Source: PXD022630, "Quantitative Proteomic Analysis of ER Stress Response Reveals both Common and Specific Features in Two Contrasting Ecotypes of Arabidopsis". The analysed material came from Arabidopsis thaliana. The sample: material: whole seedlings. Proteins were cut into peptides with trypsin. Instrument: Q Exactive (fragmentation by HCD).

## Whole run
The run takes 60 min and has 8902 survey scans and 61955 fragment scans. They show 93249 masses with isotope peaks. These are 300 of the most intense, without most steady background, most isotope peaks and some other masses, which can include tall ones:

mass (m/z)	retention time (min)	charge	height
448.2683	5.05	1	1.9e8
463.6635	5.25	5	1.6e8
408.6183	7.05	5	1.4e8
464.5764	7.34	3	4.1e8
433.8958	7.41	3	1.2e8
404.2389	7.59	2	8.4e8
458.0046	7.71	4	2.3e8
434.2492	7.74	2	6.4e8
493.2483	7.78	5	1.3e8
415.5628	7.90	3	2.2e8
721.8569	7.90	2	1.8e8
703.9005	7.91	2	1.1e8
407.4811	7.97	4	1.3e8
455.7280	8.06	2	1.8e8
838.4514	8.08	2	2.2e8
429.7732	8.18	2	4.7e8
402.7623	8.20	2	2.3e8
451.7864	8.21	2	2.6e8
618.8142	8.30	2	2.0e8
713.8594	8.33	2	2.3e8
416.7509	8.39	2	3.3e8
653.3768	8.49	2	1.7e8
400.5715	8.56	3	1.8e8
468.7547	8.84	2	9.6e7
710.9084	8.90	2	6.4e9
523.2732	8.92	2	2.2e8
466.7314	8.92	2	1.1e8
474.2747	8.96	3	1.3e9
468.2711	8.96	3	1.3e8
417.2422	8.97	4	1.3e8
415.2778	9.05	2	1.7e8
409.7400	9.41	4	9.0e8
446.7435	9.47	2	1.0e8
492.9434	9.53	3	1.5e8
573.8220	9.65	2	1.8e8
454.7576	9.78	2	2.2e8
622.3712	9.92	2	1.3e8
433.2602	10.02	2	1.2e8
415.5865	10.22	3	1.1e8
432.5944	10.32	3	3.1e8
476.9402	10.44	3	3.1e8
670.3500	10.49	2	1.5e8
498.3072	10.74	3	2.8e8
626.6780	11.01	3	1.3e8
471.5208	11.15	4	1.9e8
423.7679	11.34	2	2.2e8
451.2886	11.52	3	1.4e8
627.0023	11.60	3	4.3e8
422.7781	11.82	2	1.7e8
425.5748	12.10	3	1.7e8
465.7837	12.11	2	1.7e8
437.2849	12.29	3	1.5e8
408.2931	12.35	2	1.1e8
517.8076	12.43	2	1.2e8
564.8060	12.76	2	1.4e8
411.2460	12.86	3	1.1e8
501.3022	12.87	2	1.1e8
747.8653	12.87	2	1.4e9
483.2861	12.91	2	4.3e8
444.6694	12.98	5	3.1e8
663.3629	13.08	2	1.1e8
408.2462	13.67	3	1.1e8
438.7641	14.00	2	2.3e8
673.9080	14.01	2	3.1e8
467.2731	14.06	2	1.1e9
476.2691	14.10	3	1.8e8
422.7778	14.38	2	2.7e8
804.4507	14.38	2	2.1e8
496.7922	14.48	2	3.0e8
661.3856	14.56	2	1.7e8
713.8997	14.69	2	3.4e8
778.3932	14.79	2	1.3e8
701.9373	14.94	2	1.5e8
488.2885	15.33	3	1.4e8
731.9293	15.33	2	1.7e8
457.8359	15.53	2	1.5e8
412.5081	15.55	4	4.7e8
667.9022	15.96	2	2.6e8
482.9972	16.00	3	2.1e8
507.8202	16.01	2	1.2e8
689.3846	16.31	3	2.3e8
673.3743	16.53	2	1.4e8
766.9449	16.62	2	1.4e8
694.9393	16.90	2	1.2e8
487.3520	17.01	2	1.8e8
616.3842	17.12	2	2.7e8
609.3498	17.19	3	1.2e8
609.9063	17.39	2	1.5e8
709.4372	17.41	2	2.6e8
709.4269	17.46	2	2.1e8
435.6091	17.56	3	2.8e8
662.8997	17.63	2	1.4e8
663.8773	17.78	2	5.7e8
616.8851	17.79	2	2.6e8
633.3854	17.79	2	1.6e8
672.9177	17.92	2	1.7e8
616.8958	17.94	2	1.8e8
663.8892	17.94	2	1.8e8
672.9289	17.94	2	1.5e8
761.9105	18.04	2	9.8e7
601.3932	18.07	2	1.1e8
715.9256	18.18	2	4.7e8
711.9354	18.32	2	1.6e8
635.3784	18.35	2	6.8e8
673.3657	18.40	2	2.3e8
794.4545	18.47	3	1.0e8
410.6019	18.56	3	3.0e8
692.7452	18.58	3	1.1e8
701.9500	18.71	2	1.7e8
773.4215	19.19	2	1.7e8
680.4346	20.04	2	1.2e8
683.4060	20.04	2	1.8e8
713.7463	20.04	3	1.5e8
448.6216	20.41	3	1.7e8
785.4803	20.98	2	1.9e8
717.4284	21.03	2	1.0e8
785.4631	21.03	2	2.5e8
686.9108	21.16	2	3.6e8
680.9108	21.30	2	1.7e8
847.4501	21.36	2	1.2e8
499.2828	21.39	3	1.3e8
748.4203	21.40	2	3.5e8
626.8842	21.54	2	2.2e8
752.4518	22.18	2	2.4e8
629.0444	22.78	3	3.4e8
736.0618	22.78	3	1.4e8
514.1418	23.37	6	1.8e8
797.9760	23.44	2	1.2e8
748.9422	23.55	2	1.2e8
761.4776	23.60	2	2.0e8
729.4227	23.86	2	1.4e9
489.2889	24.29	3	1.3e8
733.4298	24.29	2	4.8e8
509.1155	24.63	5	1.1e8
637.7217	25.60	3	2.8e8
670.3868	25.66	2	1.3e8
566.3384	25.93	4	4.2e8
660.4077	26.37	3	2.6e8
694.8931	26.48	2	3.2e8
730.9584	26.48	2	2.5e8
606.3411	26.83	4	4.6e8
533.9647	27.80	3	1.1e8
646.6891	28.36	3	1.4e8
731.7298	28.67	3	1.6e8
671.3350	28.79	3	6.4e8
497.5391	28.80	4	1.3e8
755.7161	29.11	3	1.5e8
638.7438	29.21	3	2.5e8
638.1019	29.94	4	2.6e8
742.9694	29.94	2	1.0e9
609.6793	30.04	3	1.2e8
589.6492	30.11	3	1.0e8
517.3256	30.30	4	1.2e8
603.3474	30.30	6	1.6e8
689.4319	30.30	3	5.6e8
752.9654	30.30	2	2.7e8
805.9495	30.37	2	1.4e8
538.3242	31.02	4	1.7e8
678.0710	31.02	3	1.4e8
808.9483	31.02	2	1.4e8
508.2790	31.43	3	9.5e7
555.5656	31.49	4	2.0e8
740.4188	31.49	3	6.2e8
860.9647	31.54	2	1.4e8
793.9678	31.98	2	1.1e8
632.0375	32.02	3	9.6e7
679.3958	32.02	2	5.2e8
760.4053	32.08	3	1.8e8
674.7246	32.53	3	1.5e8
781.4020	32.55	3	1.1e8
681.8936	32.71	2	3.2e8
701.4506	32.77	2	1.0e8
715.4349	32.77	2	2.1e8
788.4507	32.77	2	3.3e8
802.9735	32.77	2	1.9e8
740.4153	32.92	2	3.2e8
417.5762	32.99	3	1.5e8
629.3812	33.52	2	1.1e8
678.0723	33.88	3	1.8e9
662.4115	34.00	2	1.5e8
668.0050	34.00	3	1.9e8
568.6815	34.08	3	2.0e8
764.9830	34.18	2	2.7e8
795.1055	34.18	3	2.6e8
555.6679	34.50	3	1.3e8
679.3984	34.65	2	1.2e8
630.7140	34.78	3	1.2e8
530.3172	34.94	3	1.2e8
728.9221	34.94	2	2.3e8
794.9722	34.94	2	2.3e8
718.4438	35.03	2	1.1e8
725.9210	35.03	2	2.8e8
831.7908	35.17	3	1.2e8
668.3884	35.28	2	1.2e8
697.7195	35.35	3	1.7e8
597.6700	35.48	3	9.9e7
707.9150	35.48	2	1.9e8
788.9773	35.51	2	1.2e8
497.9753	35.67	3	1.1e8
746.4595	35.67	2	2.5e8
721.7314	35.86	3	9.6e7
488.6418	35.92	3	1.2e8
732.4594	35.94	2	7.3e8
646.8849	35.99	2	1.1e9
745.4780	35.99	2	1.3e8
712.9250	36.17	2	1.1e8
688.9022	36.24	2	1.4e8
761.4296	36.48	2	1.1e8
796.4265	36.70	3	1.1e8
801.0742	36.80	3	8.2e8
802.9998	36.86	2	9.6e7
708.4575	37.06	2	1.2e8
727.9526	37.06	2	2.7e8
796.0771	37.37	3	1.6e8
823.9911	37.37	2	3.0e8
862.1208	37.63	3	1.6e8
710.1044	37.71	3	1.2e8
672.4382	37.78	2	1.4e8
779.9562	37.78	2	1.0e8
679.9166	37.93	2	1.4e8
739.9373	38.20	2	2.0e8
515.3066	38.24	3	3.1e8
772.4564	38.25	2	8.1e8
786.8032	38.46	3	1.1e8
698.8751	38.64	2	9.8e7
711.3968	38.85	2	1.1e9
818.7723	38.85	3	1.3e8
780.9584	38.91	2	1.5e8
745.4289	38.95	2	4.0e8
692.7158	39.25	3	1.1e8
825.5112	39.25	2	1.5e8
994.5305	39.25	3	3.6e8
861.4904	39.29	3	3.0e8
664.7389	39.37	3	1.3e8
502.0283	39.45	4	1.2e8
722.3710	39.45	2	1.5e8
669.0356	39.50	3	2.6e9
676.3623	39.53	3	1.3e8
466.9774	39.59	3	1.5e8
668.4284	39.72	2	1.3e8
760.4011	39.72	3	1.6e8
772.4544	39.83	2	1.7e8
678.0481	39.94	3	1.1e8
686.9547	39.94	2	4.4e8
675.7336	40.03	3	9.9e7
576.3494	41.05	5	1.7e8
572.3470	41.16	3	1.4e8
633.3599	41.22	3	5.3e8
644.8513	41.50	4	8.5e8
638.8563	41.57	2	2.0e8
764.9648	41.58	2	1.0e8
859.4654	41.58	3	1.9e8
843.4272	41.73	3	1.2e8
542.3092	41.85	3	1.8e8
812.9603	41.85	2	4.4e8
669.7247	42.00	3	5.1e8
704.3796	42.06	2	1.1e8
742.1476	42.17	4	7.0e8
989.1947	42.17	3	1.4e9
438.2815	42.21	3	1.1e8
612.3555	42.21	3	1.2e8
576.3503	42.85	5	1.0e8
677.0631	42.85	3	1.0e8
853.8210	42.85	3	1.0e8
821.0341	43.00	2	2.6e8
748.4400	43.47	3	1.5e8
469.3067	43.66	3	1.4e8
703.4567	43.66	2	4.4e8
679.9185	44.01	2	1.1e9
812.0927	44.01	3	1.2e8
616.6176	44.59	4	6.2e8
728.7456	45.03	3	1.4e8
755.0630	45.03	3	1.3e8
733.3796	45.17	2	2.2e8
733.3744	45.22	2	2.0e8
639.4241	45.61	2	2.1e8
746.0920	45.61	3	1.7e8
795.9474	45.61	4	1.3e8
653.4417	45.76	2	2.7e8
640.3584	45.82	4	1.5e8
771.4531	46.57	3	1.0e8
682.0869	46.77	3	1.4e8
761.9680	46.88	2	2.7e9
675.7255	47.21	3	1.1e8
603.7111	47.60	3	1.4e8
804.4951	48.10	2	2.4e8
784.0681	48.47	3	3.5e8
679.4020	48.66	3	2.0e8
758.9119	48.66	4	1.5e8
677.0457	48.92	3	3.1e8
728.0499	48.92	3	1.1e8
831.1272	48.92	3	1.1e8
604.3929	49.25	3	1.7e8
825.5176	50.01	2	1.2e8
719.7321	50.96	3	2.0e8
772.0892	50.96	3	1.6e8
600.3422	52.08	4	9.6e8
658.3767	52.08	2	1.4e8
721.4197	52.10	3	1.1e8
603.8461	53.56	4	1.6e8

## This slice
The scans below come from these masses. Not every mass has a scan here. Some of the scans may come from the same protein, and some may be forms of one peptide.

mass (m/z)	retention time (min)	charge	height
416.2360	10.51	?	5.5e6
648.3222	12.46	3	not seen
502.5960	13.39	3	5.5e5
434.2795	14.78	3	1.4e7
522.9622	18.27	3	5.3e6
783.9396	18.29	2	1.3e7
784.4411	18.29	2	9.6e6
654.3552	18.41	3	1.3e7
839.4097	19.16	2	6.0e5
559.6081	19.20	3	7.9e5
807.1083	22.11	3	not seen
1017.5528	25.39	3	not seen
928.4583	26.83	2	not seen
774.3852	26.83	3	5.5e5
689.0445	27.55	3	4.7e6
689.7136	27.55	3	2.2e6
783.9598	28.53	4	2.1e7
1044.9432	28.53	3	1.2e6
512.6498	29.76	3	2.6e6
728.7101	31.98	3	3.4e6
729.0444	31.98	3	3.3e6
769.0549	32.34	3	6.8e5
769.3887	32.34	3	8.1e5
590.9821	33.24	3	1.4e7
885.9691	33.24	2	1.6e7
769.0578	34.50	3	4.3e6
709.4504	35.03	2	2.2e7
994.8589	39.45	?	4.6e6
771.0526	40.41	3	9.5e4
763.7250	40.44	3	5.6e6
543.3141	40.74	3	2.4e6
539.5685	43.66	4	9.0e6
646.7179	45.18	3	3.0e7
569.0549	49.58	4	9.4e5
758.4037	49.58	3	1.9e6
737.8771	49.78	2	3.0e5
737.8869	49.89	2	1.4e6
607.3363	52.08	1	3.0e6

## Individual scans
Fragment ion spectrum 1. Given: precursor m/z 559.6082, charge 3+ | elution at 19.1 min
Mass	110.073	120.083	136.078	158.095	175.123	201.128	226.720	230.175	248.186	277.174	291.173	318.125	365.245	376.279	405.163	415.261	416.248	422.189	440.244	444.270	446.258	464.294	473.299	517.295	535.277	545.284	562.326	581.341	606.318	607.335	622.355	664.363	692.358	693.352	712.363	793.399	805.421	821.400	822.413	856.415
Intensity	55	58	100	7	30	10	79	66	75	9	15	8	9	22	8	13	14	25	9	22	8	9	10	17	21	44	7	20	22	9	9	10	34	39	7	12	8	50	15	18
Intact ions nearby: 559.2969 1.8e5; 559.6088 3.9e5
Fragment matches:
136.078,Imm-Y
230.175,whole tag
120.083,Imm-F
821.400,b5
545.284,b3
693.352,y6
692.358,b4
175.123,y1
422.189,y3
606.318,y5
535.277,y4
856.415,y7
517.295,a3
822.413,b5 iso1
416.248,b2
793.399,a5
664.363,a4
201.128,internal IS
405.163,y3-NH3
318.125,y2-NH3
158.095,y1-NH3
Rank 1: [+229.1629]-GEEFEYSAISC[+57.0215]R
Confidence: high

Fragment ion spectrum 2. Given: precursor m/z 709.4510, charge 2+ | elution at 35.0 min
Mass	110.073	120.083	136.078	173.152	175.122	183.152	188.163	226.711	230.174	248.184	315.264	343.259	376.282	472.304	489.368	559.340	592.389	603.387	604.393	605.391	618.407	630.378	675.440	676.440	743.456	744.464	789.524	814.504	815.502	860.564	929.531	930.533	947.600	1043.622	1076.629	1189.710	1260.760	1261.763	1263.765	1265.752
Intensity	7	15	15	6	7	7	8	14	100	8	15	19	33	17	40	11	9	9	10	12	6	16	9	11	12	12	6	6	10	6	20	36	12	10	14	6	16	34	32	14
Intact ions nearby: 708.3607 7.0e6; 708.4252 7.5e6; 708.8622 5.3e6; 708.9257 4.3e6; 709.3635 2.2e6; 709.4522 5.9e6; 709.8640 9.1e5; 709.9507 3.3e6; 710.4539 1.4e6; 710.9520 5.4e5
Fragment matches:
230.174,whole tag
489.368,y2
376.282,y1
929.531,b7
343.259,b1
472.304,b2
630.378,b4
315.264,a1
743.456,b5
559.340,b3
604.393,y3
675.440,y4
814.504,b6
Rank 1: [+229.1629]-LESALADLK[+229.1629]
Confidence: high

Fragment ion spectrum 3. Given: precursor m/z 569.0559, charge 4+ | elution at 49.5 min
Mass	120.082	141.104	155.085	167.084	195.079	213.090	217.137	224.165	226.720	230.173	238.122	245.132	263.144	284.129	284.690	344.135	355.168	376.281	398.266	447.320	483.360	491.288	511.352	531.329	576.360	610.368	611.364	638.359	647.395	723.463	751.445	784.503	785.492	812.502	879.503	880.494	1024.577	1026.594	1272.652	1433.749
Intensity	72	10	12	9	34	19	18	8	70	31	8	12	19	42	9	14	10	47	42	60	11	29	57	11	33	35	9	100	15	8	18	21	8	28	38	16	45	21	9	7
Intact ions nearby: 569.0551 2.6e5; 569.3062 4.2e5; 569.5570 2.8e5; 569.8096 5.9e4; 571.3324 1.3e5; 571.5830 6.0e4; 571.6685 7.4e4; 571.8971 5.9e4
Fragment matches:
638.359,b4
120.082,Imm-F
447.320,y2
376.281,y1
284.129,internal DPA
879.503,b6
610.368,a4
576.360,y3
230.173,whole tag
491.288,b3
213.090,internal DP
751.445,b5
880.494,b6 iso1
647.395,y4
344.135,internal MDP
355.168,internal PADA
1272.652,b9
611.364,a4 iso1
224.165,y2++
Rank 1: [+229.1629]-GFGFIQFMDPADAAEAK[+229.1629]
Confidence: high

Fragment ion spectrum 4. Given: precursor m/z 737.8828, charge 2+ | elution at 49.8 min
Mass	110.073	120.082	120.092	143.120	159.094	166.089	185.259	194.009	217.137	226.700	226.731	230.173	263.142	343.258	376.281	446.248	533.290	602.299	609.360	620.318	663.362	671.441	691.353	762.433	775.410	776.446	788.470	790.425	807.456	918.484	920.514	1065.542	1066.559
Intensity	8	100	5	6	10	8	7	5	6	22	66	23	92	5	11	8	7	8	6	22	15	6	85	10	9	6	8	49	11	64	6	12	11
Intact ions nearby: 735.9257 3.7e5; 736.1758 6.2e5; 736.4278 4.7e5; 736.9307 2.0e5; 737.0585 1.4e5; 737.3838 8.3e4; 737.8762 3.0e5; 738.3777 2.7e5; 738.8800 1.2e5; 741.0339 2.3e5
Fragment matches:
120.082,Imm-F
263.142,y2
691.353,b5
918.484,b7
790.425,b6
230.173,whole tag
620.318,b4
663.362,a5
1065.542,b8
1066.559,b8 iso1
762.433,a6
166.089,y1
602.299,b4-H2O
446.248,b2
533.290,b3
Rank 1: [+229.1629]-SESSAVQFFPF
Confidence: high

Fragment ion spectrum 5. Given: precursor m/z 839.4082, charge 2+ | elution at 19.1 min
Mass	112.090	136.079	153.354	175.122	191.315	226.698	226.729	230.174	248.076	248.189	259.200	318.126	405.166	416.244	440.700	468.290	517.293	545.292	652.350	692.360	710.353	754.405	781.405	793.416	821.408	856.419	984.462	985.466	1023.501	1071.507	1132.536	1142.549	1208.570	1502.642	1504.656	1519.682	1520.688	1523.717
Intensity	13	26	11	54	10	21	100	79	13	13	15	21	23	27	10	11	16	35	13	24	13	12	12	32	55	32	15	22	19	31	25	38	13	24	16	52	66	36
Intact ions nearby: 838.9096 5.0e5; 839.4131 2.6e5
Fragment matches:
230.174,whole tag
821.408,b5
175.122,y1
1142.549,b8
545.292,b3
856.419,y7
793.416,a5
1071.507,b7
416.244,b2
136.079,Imm-Y
1132.536,y9
692.360,b4
405.166,y3-NH3
985.466,y8
318.126,y2-NH3
517.293,a3
259.200,a1
248.076,internal SC[+57.0215]
112.090,Imm-R-NH3
Rank 1: [+229.1629]-GEEFEYSAISC[+57.0215]R as its M+1 isotope
Confidence: high

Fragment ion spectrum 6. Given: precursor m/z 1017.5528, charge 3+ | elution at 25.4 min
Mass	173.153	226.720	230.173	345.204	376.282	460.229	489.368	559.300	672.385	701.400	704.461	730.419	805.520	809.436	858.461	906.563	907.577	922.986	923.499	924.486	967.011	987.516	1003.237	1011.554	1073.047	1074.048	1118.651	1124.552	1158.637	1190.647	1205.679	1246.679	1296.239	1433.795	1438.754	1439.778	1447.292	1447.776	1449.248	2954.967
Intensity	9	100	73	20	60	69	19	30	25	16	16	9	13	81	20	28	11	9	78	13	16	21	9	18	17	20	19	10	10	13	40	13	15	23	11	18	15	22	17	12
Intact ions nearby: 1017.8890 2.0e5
Fragment matches:
809.436,b11++
923.499,b13++
230.173,whole tag
460.229,b2
376.282,y1
1205.679,y9
559.300,b3
906.563,y6
672.385,b4
1433.795,y11
987.516,b7
345.204,b1
858.461,b6
489.368,y2
1118.651,y8
1011.554,prec-H2O+++
1073.047,b16++
701.400,b9++
704.461,y4
967.011,b14++
1296.239,y20++
1246.679,y19++
805.520,y5
907.577,y6 iso1
Rank 1: [+229.1629]-DDVLGEEGK[+229.1629]TDIDSPDTTNTIK[+229.1629]
Confidence: high

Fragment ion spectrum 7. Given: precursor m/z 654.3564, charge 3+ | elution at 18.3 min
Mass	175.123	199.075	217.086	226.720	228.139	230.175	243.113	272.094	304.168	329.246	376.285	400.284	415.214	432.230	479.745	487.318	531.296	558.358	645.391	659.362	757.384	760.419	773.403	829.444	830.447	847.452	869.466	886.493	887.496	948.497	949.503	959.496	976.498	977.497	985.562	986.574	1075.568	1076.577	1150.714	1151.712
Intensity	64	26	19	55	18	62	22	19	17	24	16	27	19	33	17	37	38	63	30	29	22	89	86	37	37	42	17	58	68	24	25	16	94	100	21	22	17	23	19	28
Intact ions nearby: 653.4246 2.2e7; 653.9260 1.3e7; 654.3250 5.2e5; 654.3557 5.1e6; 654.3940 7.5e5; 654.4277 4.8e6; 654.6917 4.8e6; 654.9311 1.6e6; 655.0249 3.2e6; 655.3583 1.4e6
Fragment matches:
977.497,b8 iso1
976.498,b8
760.419,b6
773.403,y6
175.123,y1
558.358,b4
230.175,whole tag
886.493,y7
847.452,b7
531.296,y4
830.447,b7-H2O iso1
487.318,b3
829.444,b7-H2O
432.230,y3
645.391,b5
659.362,y5
400.284,b2
199.075,internal SE-H2O
949.503,a8 iso1
329.246,b1
948.497,a8
986.574,y8 iso1
243.113,internal NQ
985.562,y8
217.086,internal SE
228.139,internal LN
869.466,y7-NH3
304.168,y2
1075.568,b9
Rank 1: [+229.1629]-VASASDSEVLNQVQER
Confidence: high

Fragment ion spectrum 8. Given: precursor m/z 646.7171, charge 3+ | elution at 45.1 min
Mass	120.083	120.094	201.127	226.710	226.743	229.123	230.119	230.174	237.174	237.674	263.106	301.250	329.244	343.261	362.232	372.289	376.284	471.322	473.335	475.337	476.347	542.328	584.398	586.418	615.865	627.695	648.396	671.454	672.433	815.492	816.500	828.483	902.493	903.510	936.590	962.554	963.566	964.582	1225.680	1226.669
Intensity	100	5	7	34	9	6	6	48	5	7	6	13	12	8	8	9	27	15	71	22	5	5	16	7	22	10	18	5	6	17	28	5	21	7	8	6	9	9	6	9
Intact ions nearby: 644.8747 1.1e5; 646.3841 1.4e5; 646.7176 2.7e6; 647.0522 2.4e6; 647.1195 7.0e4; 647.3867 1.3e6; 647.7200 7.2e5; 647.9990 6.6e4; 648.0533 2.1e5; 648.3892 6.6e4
Fragment matches:
120.083,Imm-F
473.335,y2
230.174,whole tag
376.284,y1
815.492,b7
584.398,b4
471.322,b3
343.261,b1
201.127,internal IS
962.554,b8
263.106,internal FD
229.123,internal DL
671.454,b5
237.174,y2++
Rank 1: [+229.1629]-LAGISSGFFDLQPK[+229.1629]
Confidence: high

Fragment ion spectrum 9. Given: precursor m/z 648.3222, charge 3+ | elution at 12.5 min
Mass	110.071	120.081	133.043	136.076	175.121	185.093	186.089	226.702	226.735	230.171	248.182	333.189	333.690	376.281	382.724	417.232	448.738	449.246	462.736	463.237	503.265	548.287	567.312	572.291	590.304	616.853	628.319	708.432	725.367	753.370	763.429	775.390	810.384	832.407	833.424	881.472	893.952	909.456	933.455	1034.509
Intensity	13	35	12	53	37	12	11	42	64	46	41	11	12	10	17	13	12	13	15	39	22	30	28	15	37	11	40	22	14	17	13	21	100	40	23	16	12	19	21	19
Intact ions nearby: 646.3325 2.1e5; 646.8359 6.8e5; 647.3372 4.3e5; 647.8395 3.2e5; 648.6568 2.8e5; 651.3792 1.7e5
Fragment matches:
810.384,b6
136.076,Imm-Y
230.171,whole tag
628.319,y6
832.407,y8
590.304,b4
175.121,y1
120.081,Imm-F
833.424,y8 iso1
503.265,b3
933.455,y9
775.390,y7
1034.509,y10
909.456,b7
753.370,b5
881.472,a7
572.291,b4-H2O
725.367,a5
110.071,Imm-H
Rank 1: [+229.1629]-GTDSYGVTTGFGATSHR
Confidence: fairly high

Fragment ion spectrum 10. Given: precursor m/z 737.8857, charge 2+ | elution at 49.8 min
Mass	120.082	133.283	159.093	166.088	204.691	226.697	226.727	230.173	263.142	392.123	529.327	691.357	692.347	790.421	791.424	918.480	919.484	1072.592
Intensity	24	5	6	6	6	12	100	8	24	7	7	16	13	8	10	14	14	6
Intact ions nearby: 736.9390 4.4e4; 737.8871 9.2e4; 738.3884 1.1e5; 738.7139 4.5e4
The same precursor as scan 4 and at about the same time. Shared peaks include that scan's b5, b6, b7, y1 and y2.
Fragment matches:
120.082,Imm-F
263.142,y2
691.357,b5
919.484,b7 iso1
918.480,b7
790.421,b6
230.173,whole tag
166.088,y1
Rank 1: [+229.1629]-SESSAVQFFPF
Confidence: high

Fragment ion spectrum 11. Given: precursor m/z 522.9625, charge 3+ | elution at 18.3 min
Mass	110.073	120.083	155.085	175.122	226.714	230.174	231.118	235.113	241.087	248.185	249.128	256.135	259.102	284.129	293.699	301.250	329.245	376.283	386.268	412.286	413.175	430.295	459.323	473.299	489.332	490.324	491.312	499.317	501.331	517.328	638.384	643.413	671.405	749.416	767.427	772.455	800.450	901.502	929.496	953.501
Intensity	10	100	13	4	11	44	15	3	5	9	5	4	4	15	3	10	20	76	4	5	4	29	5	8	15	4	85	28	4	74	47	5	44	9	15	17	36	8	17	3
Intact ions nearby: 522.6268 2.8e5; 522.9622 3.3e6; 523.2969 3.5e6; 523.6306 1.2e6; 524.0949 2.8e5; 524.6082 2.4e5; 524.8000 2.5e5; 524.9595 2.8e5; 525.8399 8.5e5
Fragment matches:
120.083,Imm-F
491.312,y2
376.283,y1
517.328,b3
638.384,y3
671.405,b5
230.174,whole tag
800.450,b6
430.295,b2
499.317,b3-H2O
329.245,b1
772.455,a6
929.496,b7
284.129,internal PGE
489.332,a3
767.427,y4
155.085,internal PG
301.250,a1
749.416,y4-H2O
901.502,a7
473.299,y2-H2O
643.413,a5
412.286,b2-H2O
241.087,internal EE-H2O
413.175,internal PGEE
259.102,internal EE
953.501,y6
Rank 1: [+229.1629]-VTSPGEEFDK[+229.1629]
Confidence: high

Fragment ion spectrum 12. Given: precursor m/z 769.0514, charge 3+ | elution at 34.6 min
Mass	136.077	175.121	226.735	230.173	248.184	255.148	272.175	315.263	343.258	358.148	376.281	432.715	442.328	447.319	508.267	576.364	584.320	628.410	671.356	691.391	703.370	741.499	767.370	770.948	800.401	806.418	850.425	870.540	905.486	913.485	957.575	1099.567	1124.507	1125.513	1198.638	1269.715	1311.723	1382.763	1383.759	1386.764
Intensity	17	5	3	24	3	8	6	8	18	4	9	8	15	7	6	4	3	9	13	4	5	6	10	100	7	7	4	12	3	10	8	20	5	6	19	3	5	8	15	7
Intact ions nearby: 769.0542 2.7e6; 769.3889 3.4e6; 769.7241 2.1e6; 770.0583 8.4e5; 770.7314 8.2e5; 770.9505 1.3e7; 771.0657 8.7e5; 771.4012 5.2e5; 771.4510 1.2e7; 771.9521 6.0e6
Fragment matches:
230.173,whole tag
136.077,Imm-Y
767.370,b4
376.281,y1
806.418,y5
447.319,y2
1125.513,b7 iso1
1124.507,b7
703.370,b4-CH4SO
691.391,y4
576.364,y3
905.486,y6
Rank 1: [+229.1629]-FM[+15.9949]QDPMEIYVDDEAK[+229.1629]
Confidence: high

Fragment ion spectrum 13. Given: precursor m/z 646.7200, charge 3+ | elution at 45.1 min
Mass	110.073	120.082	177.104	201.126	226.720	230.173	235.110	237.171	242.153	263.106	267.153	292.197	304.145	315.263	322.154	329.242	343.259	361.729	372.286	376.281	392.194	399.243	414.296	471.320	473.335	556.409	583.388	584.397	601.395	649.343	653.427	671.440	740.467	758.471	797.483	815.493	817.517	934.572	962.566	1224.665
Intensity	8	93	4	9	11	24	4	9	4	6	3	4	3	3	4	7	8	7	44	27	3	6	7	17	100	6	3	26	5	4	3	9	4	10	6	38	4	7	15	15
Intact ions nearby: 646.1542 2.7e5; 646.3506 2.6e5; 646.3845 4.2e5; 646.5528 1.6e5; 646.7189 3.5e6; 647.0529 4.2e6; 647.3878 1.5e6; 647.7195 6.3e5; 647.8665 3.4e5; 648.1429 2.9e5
Same precursor as scan 8 and at about the same time. Recurring here: that scan's b1, b3, b5, b7, b8, y1, y2 and y2++.
Fragment matches:
473.335,y2
120.082,Imm-F
815.493,b7
376.281,y1
230.173,whole tag
471.320,b3
1224.665,b10
962.566,b8
758.471,b6
671.440,b5
237.171,y2++
201.126,internal IS
343.259,b1
934.572,a8
414.296,b2
263.106,internal FD
797.483,b7-H2O
601.395,y3
740.467,b6-H2O
242.153,internal LQ
235.110,internal FD-CO
315.263,a1
583.388,y3-H2O
653.427,b5-H2O
Rank 1: [+229.1629]-LAGISSGFFDLQPK[+229.1629]
Confidence: high

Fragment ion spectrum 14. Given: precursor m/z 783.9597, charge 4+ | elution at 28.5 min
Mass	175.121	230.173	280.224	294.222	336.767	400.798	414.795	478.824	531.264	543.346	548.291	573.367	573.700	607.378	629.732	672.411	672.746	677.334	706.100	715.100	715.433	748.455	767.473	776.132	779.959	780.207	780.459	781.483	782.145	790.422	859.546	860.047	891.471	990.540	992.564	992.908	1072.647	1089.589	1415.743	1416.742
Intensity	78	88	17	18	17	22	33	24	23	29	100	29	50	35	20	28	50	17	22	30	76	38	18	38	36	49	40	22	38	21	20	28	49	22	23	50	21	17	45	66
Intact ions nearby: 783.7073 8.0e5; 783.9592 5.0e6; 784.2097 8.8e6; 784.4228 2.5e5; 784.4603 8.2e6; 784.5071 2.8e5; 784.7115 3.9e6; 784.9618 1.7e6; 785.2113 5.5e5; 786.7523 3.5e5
Fragment matches:
548.291,y4
230.173,whole tag
175.121,y1
715.433,b12+++ iso1
1416.742,y12 iso1
573.700,b8+++ iso1
672.746,b11+++ iso1
891.471,y7
1415.743,y12
607.378,b6++
414.795,b3++
715.100,b12+++
573.367,b8+++
543.346,b5++
860.047,b8++ iso1
672.411,b11+++
478.824,b4++
531.264,y4-NH3
990.540,y8
790.422,y6
859.546,b8++
294.222,b1++
677.334,y5
Rank 1: [+229.1629]-K[+229.1629]LQQEQFK[+229.1629]PAEQVTLEPFER
Confidence: high

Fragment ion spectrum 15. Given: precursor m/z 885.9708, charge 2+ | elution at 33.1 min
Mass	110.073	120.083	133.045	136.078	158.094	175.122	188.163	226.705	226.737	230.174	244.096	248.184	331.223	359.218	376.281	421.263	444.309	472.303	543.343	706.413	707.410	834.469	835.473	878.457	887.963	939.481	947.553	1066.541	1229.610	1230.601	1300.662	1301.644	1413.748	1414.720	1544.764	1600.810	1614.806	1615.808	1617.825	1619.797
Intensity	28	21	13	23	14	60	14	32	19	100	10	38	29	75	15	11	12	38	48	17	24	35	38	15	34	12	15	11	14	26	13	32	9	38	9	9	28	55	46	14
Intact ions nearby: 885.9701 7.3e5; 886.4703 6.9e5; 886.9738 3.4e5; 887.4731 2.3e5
Fragment matches:
230.174,whole tag
359.218,b1
175.122,y1
543.343,b3
472.303,b2
834.469,b5
331.223,a1
136.078,Imm-Y
120.083,Imm-F
706.413,b4
947.553,b6
158.094,y1-NH3
133.045,Imm-C(cam)
444.309,a2
421.263,y3
Rank 1: [+229.1629]-ELAYQIC[+57.0215]NEFVR
Confidence: high

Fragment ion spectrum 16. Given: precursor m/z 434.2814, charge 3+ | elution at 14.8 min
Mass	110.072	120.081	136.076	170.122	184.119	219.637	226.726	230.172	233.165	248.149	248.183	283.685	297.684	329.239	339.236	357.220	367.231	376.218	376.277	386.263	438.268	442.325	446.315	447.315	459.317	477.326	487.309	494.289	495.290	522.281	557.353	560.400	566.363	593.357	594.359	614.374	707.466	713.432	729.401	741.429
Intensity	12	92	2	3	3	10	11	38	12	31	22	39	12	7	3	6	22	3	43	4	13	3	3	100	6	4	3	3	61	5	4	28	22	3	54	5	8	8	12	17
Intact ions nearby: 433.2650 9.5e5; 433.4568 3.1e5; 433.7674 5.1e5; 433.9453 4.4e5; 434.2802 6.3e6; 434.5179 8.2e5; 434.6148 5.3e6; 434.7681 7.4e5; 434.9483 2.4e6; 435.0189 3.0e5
Fragment matches:
447.315,y2
120.081,Imm-F
495.290,b3
594.359,b4
376.277,y1
230.172,whole tag
248.149,b3++
560.400,y3
367.231,b1
566.363,a4
741.429,b5
438.268,b2
297.684,b4++
110.072,Imm-H
219.637,b2++
713.432,a5
707.466,y4
339.236,a1
184.119,b1++
Rank 1: [+229.1629]-HAGVFIAK[+229.1629]
Confidence: high

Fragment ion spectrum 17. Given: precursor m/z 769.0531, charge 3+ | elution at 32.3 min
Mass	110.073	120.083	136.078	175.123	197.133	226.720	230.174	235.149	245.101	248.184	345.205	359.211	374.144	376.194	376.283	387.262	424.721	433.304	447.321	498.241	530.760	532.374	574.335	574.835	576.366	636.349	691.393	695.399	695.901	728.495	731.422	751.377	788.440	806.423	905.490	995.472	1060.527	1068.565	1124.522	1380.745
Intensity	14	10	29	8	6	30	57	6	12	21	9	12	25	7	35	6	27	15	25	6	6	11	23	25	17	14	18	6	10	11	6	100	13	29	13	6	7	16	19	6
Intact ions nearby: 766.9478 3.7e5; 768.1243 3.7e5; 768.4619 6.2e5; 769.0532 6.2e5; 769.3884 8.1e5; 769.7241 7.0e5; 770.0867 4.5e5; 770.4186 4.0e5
The same precursor as scan 12, but 2 min earlier. A modification may sit on another residue here, which would move the fragments between the two sites. The peaks in common include scan 12's b7, y1, y2, y3, y4, y5 and y6.
Fragment matches:
751.377,b4
230.174,whole tag
376.283,y1
806.423,y5
136.078,Imm-Y
447.321,y2
374.144,internal PM[+15.9949]E
1124.522,b7
691.393,y4
576.366,y3
1068.565,y7
636.349,b3
905.490,y6
245.101,internal PM[+15.9949]
120.083,Imm-F
1060.527,b7-CH4SO
995.472,b6
Rank 1: [+229.1629]-FMQDPM[+15.9949]EIYVDDEAK[+229.1629]
Confidence: high

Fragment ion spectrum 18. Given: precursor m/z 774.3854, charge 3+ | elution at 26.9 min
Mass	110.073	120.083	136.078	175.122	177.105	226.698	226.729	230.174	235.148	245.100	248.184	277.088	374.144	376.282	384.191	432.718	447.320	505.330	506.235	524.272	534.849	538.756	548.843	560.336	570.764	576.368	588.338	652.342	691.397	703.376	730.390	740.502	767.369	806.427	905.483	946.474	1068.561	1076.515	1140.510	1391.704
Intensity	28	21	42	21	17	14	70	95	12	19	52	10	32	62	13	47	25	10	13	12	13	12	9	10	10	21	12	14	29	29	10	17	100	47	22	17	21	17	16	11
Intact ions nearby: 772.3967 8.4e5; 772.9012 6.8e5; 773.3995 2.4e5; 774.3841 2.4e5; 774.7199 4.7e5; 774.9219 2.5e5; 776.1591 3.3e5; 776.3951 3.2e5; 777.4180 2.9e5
Against scan 17, this peptide measures about 16.00 Da heavier. Shared peaks include that scan's y1, y2, y3, y4, y5, y6 and y7. Moved by the same mass: scan 17's b3 to 652.342, b4 to 767.369, b7 to 1140.510.
Fragment matches:
767.369,b4
230.174,whole tag
376.282,y1
806.427,y5
136.078,Imm-Y
374.144,internal PM[+15.9949]E
703.376,b4-CH4SO
691.397,y4
447.320,y2
905.483,y6
576.368,y3
1068.561,y7
120.083,Imm-F
245.100,internal PM[+15.9949]
1076.515,b7-CH4SO
1140.510,b7
652.342,b3
588.338,b3-CH4SO
524.272,b2
277.088,internal M[+15.9949]E
Rank 1: [+229.1629]-FM[+15.9949]QDPM[+15.9949]EIYVDDEAK[+229.1629]
Confidence: high

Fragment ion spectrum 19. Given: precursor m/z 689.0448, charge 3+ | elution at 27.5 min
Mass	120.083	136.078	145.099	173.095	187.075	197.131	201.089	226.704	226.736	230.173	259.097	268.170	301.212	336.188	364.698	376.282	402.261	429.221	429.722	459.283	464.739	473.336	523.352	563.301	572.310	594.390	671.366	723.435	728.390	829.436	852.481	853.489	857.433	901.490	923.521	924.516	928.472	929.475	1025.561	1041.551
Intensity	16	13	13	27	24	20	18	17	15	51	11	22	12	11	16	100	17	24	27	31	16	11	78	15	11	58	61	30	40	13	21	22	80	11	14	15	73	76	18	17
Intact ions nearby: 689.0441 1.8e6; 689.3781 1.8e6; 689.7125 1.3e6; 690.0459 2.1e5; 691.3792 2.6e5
Fragment matches:
376.282,y1
857.433,b7
523.352,y2
929.475,b8 iso1
928.472,b8
671.366,b5
594.390,y3
230.173,whole tag
728.390,b6
459.283,b3
723.435,y4
173.095,internal TA
187.075,internal GE
853.489,y5 iso1
852.481,y5
201.089,internal EA
402.261,b2
1041.551,b9
120.083,Imm-F
924.516,y6 iso1
923.521,y6
829.436,a7
145.099,internal TA-CO
301.212,b1
259.097,internal EE
Rank 1: [+229.1629]-ATGPN[+0.9840]GEALTAEEAFK[+229.1629]
Confidence: fairly high

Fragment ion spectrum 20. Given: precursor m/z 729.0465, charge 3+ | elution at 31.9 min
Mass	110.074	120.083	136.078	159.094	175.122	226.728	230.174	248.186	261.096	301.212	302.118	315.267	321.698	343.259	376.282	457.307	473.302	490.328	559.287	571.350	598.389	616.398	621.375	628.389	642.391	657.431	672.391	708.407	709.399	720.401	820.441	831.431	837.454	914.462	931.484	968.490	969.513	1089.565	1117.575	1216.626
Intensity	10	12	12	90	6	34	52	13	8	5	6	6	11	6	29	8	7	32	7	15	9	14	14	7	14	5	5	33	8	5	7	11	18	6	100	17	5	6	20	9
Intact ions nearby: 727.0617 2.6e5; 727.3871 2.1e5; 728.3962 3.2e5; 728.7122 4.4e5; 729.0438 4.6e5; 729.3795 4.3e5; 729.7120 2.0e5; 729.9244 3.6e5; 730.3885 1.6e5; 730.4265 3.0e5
Fragment matches:
931.484,b8
159.094,Imm-W
230.174,whole tag
708.407,y4
490.328,y2
376.282,y1
1117.575,b9
837.454,y5
968.490,y6
571.350,b4
621.375,y3
642.391,b5
1216.626,b10
261.096,internal ME
709.399,y4 iso1
457.307,b3
473.302,y2-NH3
914.462,b8-NH3
302.118,internal DW
1089.565,a9
301.212,b1
Rank 1: [+229.1629]-AGVNASSDWVMESMNK[+229.1629] as its M+1 isotope
Confidence: high

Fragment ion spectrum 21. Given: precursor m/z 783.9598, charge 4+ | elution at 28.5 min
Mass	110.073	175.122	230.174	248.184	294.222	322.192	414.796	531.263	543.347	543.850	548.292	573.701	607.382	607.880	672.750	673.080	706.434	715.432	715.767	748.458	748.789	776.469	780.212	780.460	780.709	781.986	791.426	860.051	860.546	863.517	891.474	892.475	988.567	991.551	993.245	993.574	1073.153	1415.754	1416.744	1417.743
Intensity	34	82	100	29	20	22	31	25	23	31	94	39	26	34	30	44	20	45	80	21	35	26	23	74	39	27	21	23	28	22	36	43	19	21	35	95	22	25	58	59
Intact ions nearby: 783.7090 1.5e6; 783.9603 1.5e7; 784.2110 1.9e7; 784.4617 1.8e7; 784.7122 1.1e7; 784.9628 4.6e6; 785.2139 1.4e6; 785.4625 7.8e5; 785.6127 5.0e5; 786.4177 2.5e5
Same precursor as scan 14 and at about the same time. The peaks in common include scan 14's b1++, b3++, b5++, b6++, y1, y4 and y7.
Fragment matches:
230.174,whole tag
548.292,y4
175.122,y1
891.474,y7
607.880,b6++ iso1
414.796,b3++
543.850,b5++ iso1
607.382,b6++
531.263,y4-NH3
543.347,b5++
294.222,b1++
Rank 1: [+229.1629]-K[+229.1629]LQQEQFK[+229.1629]PAEQVTLEPFER
Confidence: fairly high

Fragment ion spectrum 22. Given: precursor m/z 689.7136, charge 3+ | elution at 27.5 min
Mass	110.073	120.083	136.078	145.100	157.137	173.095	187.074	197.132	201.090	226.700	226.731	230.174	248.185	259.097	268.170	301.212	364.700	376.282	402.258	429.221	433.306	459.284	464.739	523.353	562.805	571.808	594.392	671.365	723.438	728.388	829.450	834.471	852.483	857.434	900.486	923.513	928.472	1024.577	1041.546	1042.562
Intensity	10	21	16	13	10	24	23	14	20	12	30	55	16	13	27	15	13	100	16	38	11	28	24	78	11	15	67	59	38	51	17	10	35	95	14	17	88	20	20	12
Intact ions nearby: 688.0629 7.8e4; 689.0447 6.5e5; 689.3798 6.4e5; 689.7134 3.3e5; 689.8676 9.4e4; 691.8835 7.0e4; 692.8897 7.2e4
Fragment matches:
376.282,y1
857.434,b7
928.472,b8
523.353,y2
594.392,y3
671.365,b5
230.174,whole tag
728.388,b6
723.438,y4
852.483,y5
459.284,b3
173.095,internal TA
187.074,internal GE
120.083,Imm-F
201.090,internal EA
1024.577,y7
1041.546,b9
923.513,y6
402.258,b2
301.212,b1
900.486,a8
259.097,internal EE
145.100,internal TA-CO
1042.562,b9 iso1
834.471,y5-H2O
Rank 1: [+229.1629]-ATGPN[+0.9840]GEALTAEEAFK[+229.1629] as its M+2 isotope
Confidence: fairly high

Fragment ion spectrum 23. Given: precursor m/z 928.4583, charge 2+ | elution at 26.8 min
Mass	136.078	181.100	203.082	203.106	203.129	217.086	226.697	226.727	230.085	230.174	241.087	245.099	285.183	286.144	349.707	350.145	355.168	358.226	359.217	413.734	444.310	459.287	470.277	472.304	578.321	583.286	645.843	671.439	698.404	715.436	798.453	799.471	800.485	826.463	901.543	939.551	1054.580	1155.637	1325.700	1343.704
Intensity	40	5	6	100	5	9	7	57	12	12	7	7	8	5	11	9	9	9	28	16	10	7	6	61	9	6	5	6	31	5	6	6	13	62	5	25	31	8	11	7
Fragment matches:
203.106,y2
826.463,b5
472.304,b2
136.078,Imm-Y
1054.580,b7
698.404,b4
359.217,b1
939.551,b6
230.174,whole tag
1325.700,b10-H2O
444.310,a2
350.145,y3
217.086,internal DT
355.168,internal PEQ
1155.637,b8
1343.704,b10
245.099,internal M[+15.9949]P
583.286,internal PEQID
286.144,y3-CH4SO
Rank 1: [+229.1629]-ELPEQIDTSTYM[+15.9949]PS
Confidence: high

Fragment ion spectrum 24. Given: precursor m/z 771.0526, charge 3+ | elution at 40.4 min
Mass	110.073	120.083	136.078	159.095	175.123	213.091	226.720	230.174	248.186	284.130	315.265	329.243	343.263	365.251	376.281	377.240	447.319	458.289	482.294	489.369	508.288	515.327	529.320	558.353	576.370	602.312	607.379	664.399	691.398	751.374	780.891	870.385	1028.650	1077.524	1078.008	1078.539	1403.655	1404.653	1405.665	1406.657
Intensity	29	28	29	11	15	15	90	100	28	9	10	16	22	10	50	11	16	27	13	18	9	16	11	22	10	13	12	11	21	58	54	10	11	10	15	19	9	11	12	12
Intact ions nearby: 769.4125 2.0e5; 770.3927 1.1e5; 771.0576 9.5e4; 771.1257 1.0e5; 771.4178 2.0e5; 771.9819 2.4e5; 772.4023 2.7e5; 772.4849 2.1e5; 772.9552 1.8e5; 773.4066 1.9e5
Against scan 17, this peptide measures about 6.00 Da heavier. Recurring here: scan 17's b4, y1, y2, y3 and y4.
Fragment matches:
230.174,whole tag
751.374,b4
780.891,y11++
376.281,y1
136.078,Imm-Y
120.083,Imm-F
558.353,y3-H2O
691.398,y4
447.319,y2
1406.657,b9
377.240,b1
576.370,y3
508.288,b2
Rank 1: [+229.1629]-FMQDPMEIYVDDEAK[+229.1629] + a sodium ion in place of a proton (+21.982 Da) (site open)
Confidence: fairly high

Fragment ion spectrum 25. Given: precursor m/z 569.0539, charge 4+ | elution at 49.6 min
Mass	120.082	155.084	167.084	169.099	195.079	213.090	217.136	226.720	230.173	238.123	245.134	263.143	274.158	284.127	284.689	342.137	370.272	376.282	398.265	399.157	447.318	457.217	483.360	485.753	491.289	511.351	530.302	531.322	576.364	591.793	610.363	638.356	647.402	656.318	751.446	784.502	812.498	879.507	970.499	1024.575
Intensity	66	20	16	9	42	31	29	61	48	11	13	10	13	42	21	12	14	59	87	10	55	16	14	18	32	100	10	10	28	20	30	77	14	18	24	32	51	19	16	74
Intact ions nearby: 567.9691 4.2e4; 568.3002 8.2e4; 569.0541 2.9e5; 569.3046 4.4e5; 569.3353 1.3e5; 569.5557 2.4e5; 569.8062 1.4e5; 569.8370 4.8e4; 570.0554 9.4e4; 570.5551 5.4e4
Same precursor as scan 3 and at about the same time. Recurring here: that scan's b3, b4, b5, b6, y1, y2, y3 and y4.
Fragment matches:
638.356,b4
120.082,Imm-F
376.282,y1
447.318,y2
230.173,whole tag
284.127,internal DPA
491.289,b3
610.363,a4
576.364,y3
751.446,b5
879.507,b6
647.402,y4
399.157,internal DPAD
Rank 1: [+229.1629]-GFGFIQFMDPADAAEAK[+229.1629]
Confidence: high

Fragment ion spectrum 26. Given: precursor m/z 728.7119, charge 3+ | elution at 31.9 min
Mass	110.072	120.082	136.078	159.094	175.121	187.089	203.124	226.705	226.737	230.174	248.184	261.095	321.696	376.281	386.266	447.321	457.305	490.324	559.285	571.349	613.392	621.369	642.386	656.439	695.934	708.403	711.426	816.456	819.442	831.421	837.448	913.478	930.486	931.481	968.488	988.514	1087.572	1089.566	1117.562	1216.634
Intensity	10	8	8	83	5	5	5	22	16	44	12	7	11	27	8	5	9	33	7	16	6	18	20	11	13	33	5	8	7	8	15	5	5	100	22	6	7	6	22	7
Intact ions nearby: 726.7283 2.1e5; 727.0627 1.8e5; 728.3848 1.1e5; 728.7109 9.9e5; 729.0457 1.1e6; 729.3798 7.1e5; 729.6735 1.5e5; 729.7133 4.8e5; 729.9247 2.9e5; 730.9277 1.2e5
Fragment matches:
931.481,b8
159.094,Imm-W
230.174,whole tag
490.324,y2
708.403,y4
376.281,y1
968.488,y6
1117.562,b9
642.386,b5
621.369,y3
571.349,b4
837.448,y5
457.305,b3
816.456,b7
1216.634,b10
819.442,y5-H2O
261.095,internal ME
1089.566,a9
913.478,b8-H2O
Rank 1: [+229.1629]-AGVNASSDWVMESMNK[+229.1629]
Confidence: high

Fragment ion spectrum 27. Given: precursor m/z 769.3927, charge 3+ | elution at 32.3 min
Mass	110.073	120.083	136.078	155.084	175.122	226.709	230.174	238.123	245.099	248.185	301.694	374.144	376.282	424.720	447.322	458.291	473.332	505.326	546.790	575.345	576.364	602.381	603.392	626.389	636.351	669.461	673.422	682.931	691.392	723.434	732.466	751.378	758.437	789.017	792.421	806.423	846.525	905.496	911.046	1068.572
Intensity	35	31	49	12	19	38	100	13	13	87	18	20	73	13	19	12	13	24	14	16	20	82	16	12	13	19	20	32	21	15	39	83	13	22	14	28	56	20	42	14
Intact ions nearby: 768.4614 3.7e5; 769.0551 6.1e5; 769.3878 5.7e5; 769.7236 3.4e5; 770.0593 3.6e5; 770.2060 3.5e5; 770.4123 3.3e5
Fragment matches:
230.174,whole tag
751.378,b4
376.282,y1
136.078,Imm-Y
120.083,Imm-F
806.423,y5
691.392,y4
374.144,internal PM[+15.9949]E
905.496,y6
576.364,y3
447.322,y2
1068.572,y7
636.351,b3
Rank 1: [+229.1629]-FMQDPM[+15.9949]EIYVDDEAK[+229.1629] as its M+1 isotope
Confidence: high

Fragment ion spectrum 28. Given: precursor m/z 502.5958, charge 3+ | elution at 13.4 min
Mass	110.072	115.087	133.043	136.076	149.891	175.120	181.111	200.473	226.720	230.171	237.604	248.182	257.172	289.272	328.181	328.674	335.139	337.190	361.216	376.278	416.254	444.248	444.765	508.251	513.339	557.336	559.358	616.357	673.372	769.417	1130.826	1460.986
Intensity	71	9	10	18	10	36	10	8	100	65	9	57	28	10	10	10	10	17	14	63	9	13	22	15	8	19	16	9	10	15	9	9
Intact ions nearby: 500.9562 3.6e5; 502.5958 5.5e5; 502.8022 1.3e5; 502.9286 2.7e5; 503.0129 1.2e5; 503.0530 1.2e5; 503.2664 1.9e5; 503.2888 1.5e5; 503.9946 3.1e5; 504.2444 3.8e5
Fragment matches:
110.072,Imm-H
230.171,whole tag
376.278,y1
257.172,y2++
557.336,b3-CH4SO
337.190,y3++
769.417,b5-CH4SO
508.251,b2
361.216,b1
444.248,b2-CH4SO
673.372,y3
328.674,y3-NH3++
133.043,Imm-C(cam)
513.339,y2
Rank 1: [+229.1629]-MM[+15.9949]IPDC[+57.0215]HK[+229.1629]
Confidence: medium

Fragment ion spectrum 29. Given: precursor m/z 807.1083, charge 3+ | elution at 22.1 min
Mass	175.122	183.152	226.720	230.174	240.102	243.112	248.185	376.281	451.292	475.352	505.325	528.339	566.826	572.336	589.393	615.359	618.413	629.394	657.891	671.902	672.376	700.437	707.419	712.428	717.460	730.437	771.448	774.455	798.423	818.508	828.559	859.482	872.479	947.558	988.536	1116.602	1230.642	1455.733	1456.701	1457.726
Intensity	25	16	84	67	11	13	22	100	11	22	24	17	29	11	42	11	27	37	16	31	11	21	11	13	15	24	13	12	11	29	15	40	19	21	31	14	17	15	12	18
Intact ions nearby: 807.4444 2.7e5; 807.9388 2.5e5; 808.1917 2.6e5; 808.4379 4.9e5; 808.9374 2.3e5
Fragment matches:
376.281,y1
230.174,whole tag
589.393,y3
859.482,b6
629.394,b4
988.536,b7
818.508,y5
730.437,b5
475.352,y2
700.437,y4-NH3
947.558,y6
1230.642,b9
528.339,b3
1455.733,b11-NH3
717.460,y4
1116.602,b8
243.112,internal QN
712.428,b5-H2O
Rank 1: [+229.1629]-ANLTTEEQNLEETQNVK[+229.1629]
Confidence: high

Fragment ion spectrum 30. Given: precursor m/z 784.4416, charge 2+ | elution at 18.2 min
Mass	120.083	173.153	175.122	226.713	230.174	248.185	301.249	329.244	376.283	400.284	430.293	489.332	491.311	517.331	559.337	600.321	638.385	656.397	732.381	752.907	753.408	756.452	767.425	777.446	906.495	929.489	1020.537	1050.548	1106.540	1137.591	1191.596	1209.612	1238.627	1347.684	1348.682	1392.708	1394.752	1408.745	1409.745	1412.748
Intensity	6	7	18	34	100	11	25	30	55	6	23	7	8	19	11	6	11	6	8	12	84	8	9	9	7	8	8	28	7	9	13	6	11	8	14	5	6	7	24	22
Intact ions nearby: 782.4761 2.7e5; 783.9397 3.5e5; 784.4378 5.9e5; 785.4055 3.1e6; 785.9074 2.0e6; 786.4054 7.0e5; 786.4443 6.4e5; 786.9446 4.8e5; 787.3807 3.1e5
Fragment matches:
230.174,whole tag
376.283,y1
329.244,b1
1050.548,y7
301.249,a1
430.293,b2
517.331,b3
1191.596,b9
638.385,y3
1238.627,y9
1137.591,y8
767.425,y4
929.489,b7
491.311,y2
489.332,a3
120.083,Imm-F
Rank 1: [+229.1629]-VTSPGEEFDK[+229.1629] as its M+1 isotope
Confidence: high

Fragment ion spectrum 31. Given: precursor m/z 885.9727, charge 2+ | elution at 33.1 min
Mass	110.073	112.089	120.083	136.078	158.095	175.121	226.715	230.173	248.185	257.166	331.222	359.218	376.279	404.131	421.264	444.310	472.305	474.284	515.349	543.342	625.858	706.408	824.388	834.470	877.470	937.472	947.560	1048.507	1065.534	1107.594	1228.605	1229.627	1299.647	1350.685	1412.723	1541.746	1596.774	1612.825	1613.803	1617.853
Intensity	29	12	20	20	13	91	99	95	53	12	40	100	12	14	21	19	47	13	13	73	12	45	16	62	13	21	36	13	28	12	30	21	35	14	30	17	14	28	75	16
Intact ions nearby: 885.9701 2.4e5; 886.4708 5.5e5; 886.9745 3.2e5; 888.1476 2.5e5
Same precursor as scan 15 and at about the same time. Shared peaks include that scan's b1, b2, b3, b4, b5, b6, y1 and y3.
Fragment matches:
359.218,b1
230.173,whole tag
175.121,y1
543.342,b3
834.470,b5
472.305,b2
706.408,b4
331.222,a1
947.560,b6
1299.647,y10
1412.723,y11
1228.605,y9
1065.534,y8
1229.627,y9 iso1
421.264,y3
937.472,y7
120.083,Imm-F
136.078,Imm-Y
444.310,a2
824.388,y6
1350.685,b9
404.131,internal C[+57.0215]NE
877.470,prec-NH3++
158.095,y1-NH3
515.349,a3
1048.507,y8-NH3
112.089,Imm-R-NH3
257.166,y2-NH3
1107.594,b7
Rank 1: [+229.1629]-ELAYQIC[+57.0215]NEFVR
Confidence: high

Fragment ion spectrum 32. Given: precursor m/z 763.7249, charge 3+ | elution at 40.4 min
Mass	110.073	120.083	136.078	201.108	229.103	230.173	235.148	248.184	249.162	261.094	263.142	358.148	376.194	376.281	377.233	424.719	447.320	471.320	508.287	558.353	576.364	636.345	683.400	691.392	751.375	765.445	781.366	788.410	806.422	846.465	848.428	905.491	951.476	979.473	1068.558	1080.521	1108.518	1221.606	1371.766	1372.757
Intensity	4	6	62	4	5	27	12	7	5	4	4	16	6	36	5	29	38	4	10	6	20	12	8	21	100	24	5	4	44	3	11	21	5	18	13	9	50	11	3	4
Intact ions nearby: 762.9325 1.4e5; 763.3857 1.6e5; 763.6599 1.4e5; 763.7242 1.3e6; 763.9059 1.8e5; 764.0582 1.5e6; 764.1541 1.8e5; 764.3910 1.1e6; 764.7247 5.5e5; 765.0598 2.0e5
Against scan 12, this peptide measures about 15.98 Da lighter. Shared peaks include scan 12's y1, y2, y3, y4, y5 and y6. Shifted by that mass: scan 12's b4 to 751.375, b7 to 1108.518.
Fragment matches:
751.375,b4
136.078,Imm-Y
1108.518,b7
806.422,y5
447.320,y2
376.281,y1
230.173,whole tag
905.491,y6
691.392,y4
576.364,y3
979.473,b6
358.148,internal PME
1068.558,y7
636.345,b3
235.148,internal YV-CO
848.428,b5
1221.606,b8
508.287,b2
1080.521,a7
558.353,y3-H2O
120.083,Imm-F
229.103,internal PM
951.476,a6
201.108,internal PM-CO
788.410,y5-H2O
263.142,internal YV
261.094,internal ME
Rank 1: [+229.1629]-FMQDPMEIYVDDEAK[+229.1629]
Confidence: high

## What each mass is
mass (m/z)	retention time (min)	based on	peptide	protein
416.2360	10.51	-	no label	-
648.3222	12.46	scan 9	[+229.1629]-GTDSYGVTTGFGATSHR	PAL1 (or a close relative)
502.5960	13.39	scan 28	[+229.1629]-MM[+15.9949]IPDC[+57.0215]HK[+229.1629] (uncertain)	TFCA, if the peptide is right
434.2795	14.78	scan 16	[+229.1629]-HAGVFIAK[+229.1629]	FIB1 (or a close relative)
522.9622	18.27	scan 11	[+229.1629]-VTSPGEEFDK[+229.1629]	PAL1
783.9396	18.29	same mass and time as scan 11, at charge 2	[+229.1629]-VTSPGEEFDK[+229.1629]	PAL1
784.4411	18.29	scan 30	[+229.1629]-VTSPGEEFDK[+229.1629] as its M+1 isotope	PAL1
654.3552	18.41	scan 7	[+229.1629]-VASASDSEVLNQVQER	RH56 (or a close relative)
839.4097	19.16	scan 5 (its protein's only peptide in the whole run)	[+229.1629]-GEEFEYSAISC[+57.0215]R as its M+1 isotope	Polygalacturonase (A0A5S9XVT1) (rests on one peptide)
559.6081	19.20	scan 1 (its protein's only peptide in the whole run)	[+229.1629]-GEEFEYSAISC[+57.0215]R	Polygalacturonase (A0A5S9XVT1) (rests on one peptide)
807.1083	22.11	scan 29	[+229.1629]-ANLTTEEQNLEETQNVK[+229.1629]	IQD32
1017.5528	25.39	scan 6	[+229.1629]-DDVLGEEGK[+229.1629]TDIDSPDTTNTIK[+229.1629]	IQD32
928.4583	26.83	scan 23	[+229.1629]-ELPEQIDTSTYM[+15.9949]PS	RH56 (or a close relative)
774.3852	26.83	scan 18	[+229.1629]-FM[+15.9949]QDPM[+15.9949]EIYVDDEAK[+229.1629]	RH56
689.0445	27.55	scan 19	[+229.1629]-ATGPN[+0.9840]GEALTAEEAFK[+229.1629]	PAL1
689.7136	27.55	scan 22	[+229.1629]-ATGPN[+0.9840]GEALTAEEAFK[+229.1629] as its M+2 isotope	PAL1
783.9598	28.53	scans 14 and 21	[+229.1629]-K[+229.1629]LQQEQFK[+229.1629]PAEQVTLEPFER	FIB1 (or a close relative)
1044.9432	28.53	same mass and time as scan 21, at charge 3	[+229.1629]-K[+229.1629]LQQEQFK[+229.1629]PAEQVTLEPFER	FIB1 (or a close relative)
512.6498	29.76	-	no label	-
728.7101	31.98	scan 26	[+229.1629]-AGVNASSDWVMESMNK[+229.1629]	PAL1
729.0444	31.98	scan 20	[+229.1629]-AGVNASSDWVMESMNK[+229.1629] as its M+1 isotope	PAL1
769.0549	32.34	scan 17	[+229.1629]-FMQDPM[+15.9949]EIYVDDEAK[+229.1629]	RH56
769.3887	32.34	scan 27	[+229.1629]-FMQDPM[+15.9949]EIYVDDEAK[+229.1629] as its M+1 isotope	RH56
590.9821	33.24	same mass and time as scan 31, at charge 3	[+229.1629]-ELAYQIC[+57.0215]NEFVR	RH56
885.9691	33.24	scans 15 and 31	[+229.1629]-ELAYQIC[+57.0215]NEFVR	RH56
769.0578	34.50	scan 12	[+229.1629]-FM[+15.9949]QDPMEIYVDDEAK[+229.1629]	RH56
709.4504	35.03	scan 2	[+229.1629]-LESALADLK[+229.1629]	TFCA
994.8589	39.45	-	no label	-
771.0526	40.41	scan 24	[+229.1629]-FMQDPMEIYVDDEAK[+229.1629] with a sodium ion in place of a proton (+21.982 Da); the site is not settled	RH56
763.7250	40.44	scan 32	[+229.1629]-FMQDPMEIYVDDEAK[+229.1629]	RH56
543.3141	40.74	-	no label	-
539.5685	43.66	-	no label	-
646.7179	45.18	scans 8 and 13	[+229.1629]-LAGISSGFFDLQPK[+229.1629]	PAL1
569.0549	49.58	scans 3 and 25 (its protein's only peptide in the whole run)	[+229.1629]-GFGFIQFMDPADAAEAK[+229.1629]	SCL30A (rests on one peptide)
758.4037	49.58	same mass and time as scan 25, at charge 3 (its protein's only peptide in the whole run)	[+229.1629]-GFGFIQFMDPADAAEAK[+229.1629]	SCL30A (rests on one peptide)
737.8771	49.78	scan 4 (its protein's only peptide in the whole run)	[+229.1629]-SESSAVQFFPF	ACA10 (rests on one peptide)
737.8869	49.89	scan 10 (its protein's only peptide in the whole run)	[+229.1629]-SESSAVQFFPF	ACA10 (rests on one peptide)
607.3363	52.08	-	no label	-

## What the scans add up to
- Scans 6 and 29: 2 peptides of Protein IQ-DOMAIN 32 (IQD32, Q9FXI5). These scans cover residues 351-367 and 489-510 of its 794 residues.
- Scans 7, 12, 15, 17, 18, 23, 24, 27, 31 and 32: 4 peptides of DEAD-box ATP-dependent RNA helicase 56 (RH56, Q9LFN6). These scans cover residues 125-136, 243-257, 392-407 and 414-427 of its 427 residues. 2 of the peptides could also come from a close relative.
- Scans 8, 9, 11, 13, 19, 20, 22, 26 and 30: 5 peptides of Phenylalanine ammonia-lyase 1 (PAL1, P35510). These scans cover residues 97-129, 233-262 and 687-696 of its 725 residues. 1 of the peptides could also come from a close relative.
- Scans 14, 16 and 21: 2 peptides of rRNA 2'-O-methyltransferase fibrillarin 1 (FIB1, Q9FEF8). These scans cover residues 76-83 and 269-288 of its 308 residues. Each could also come from a close relative.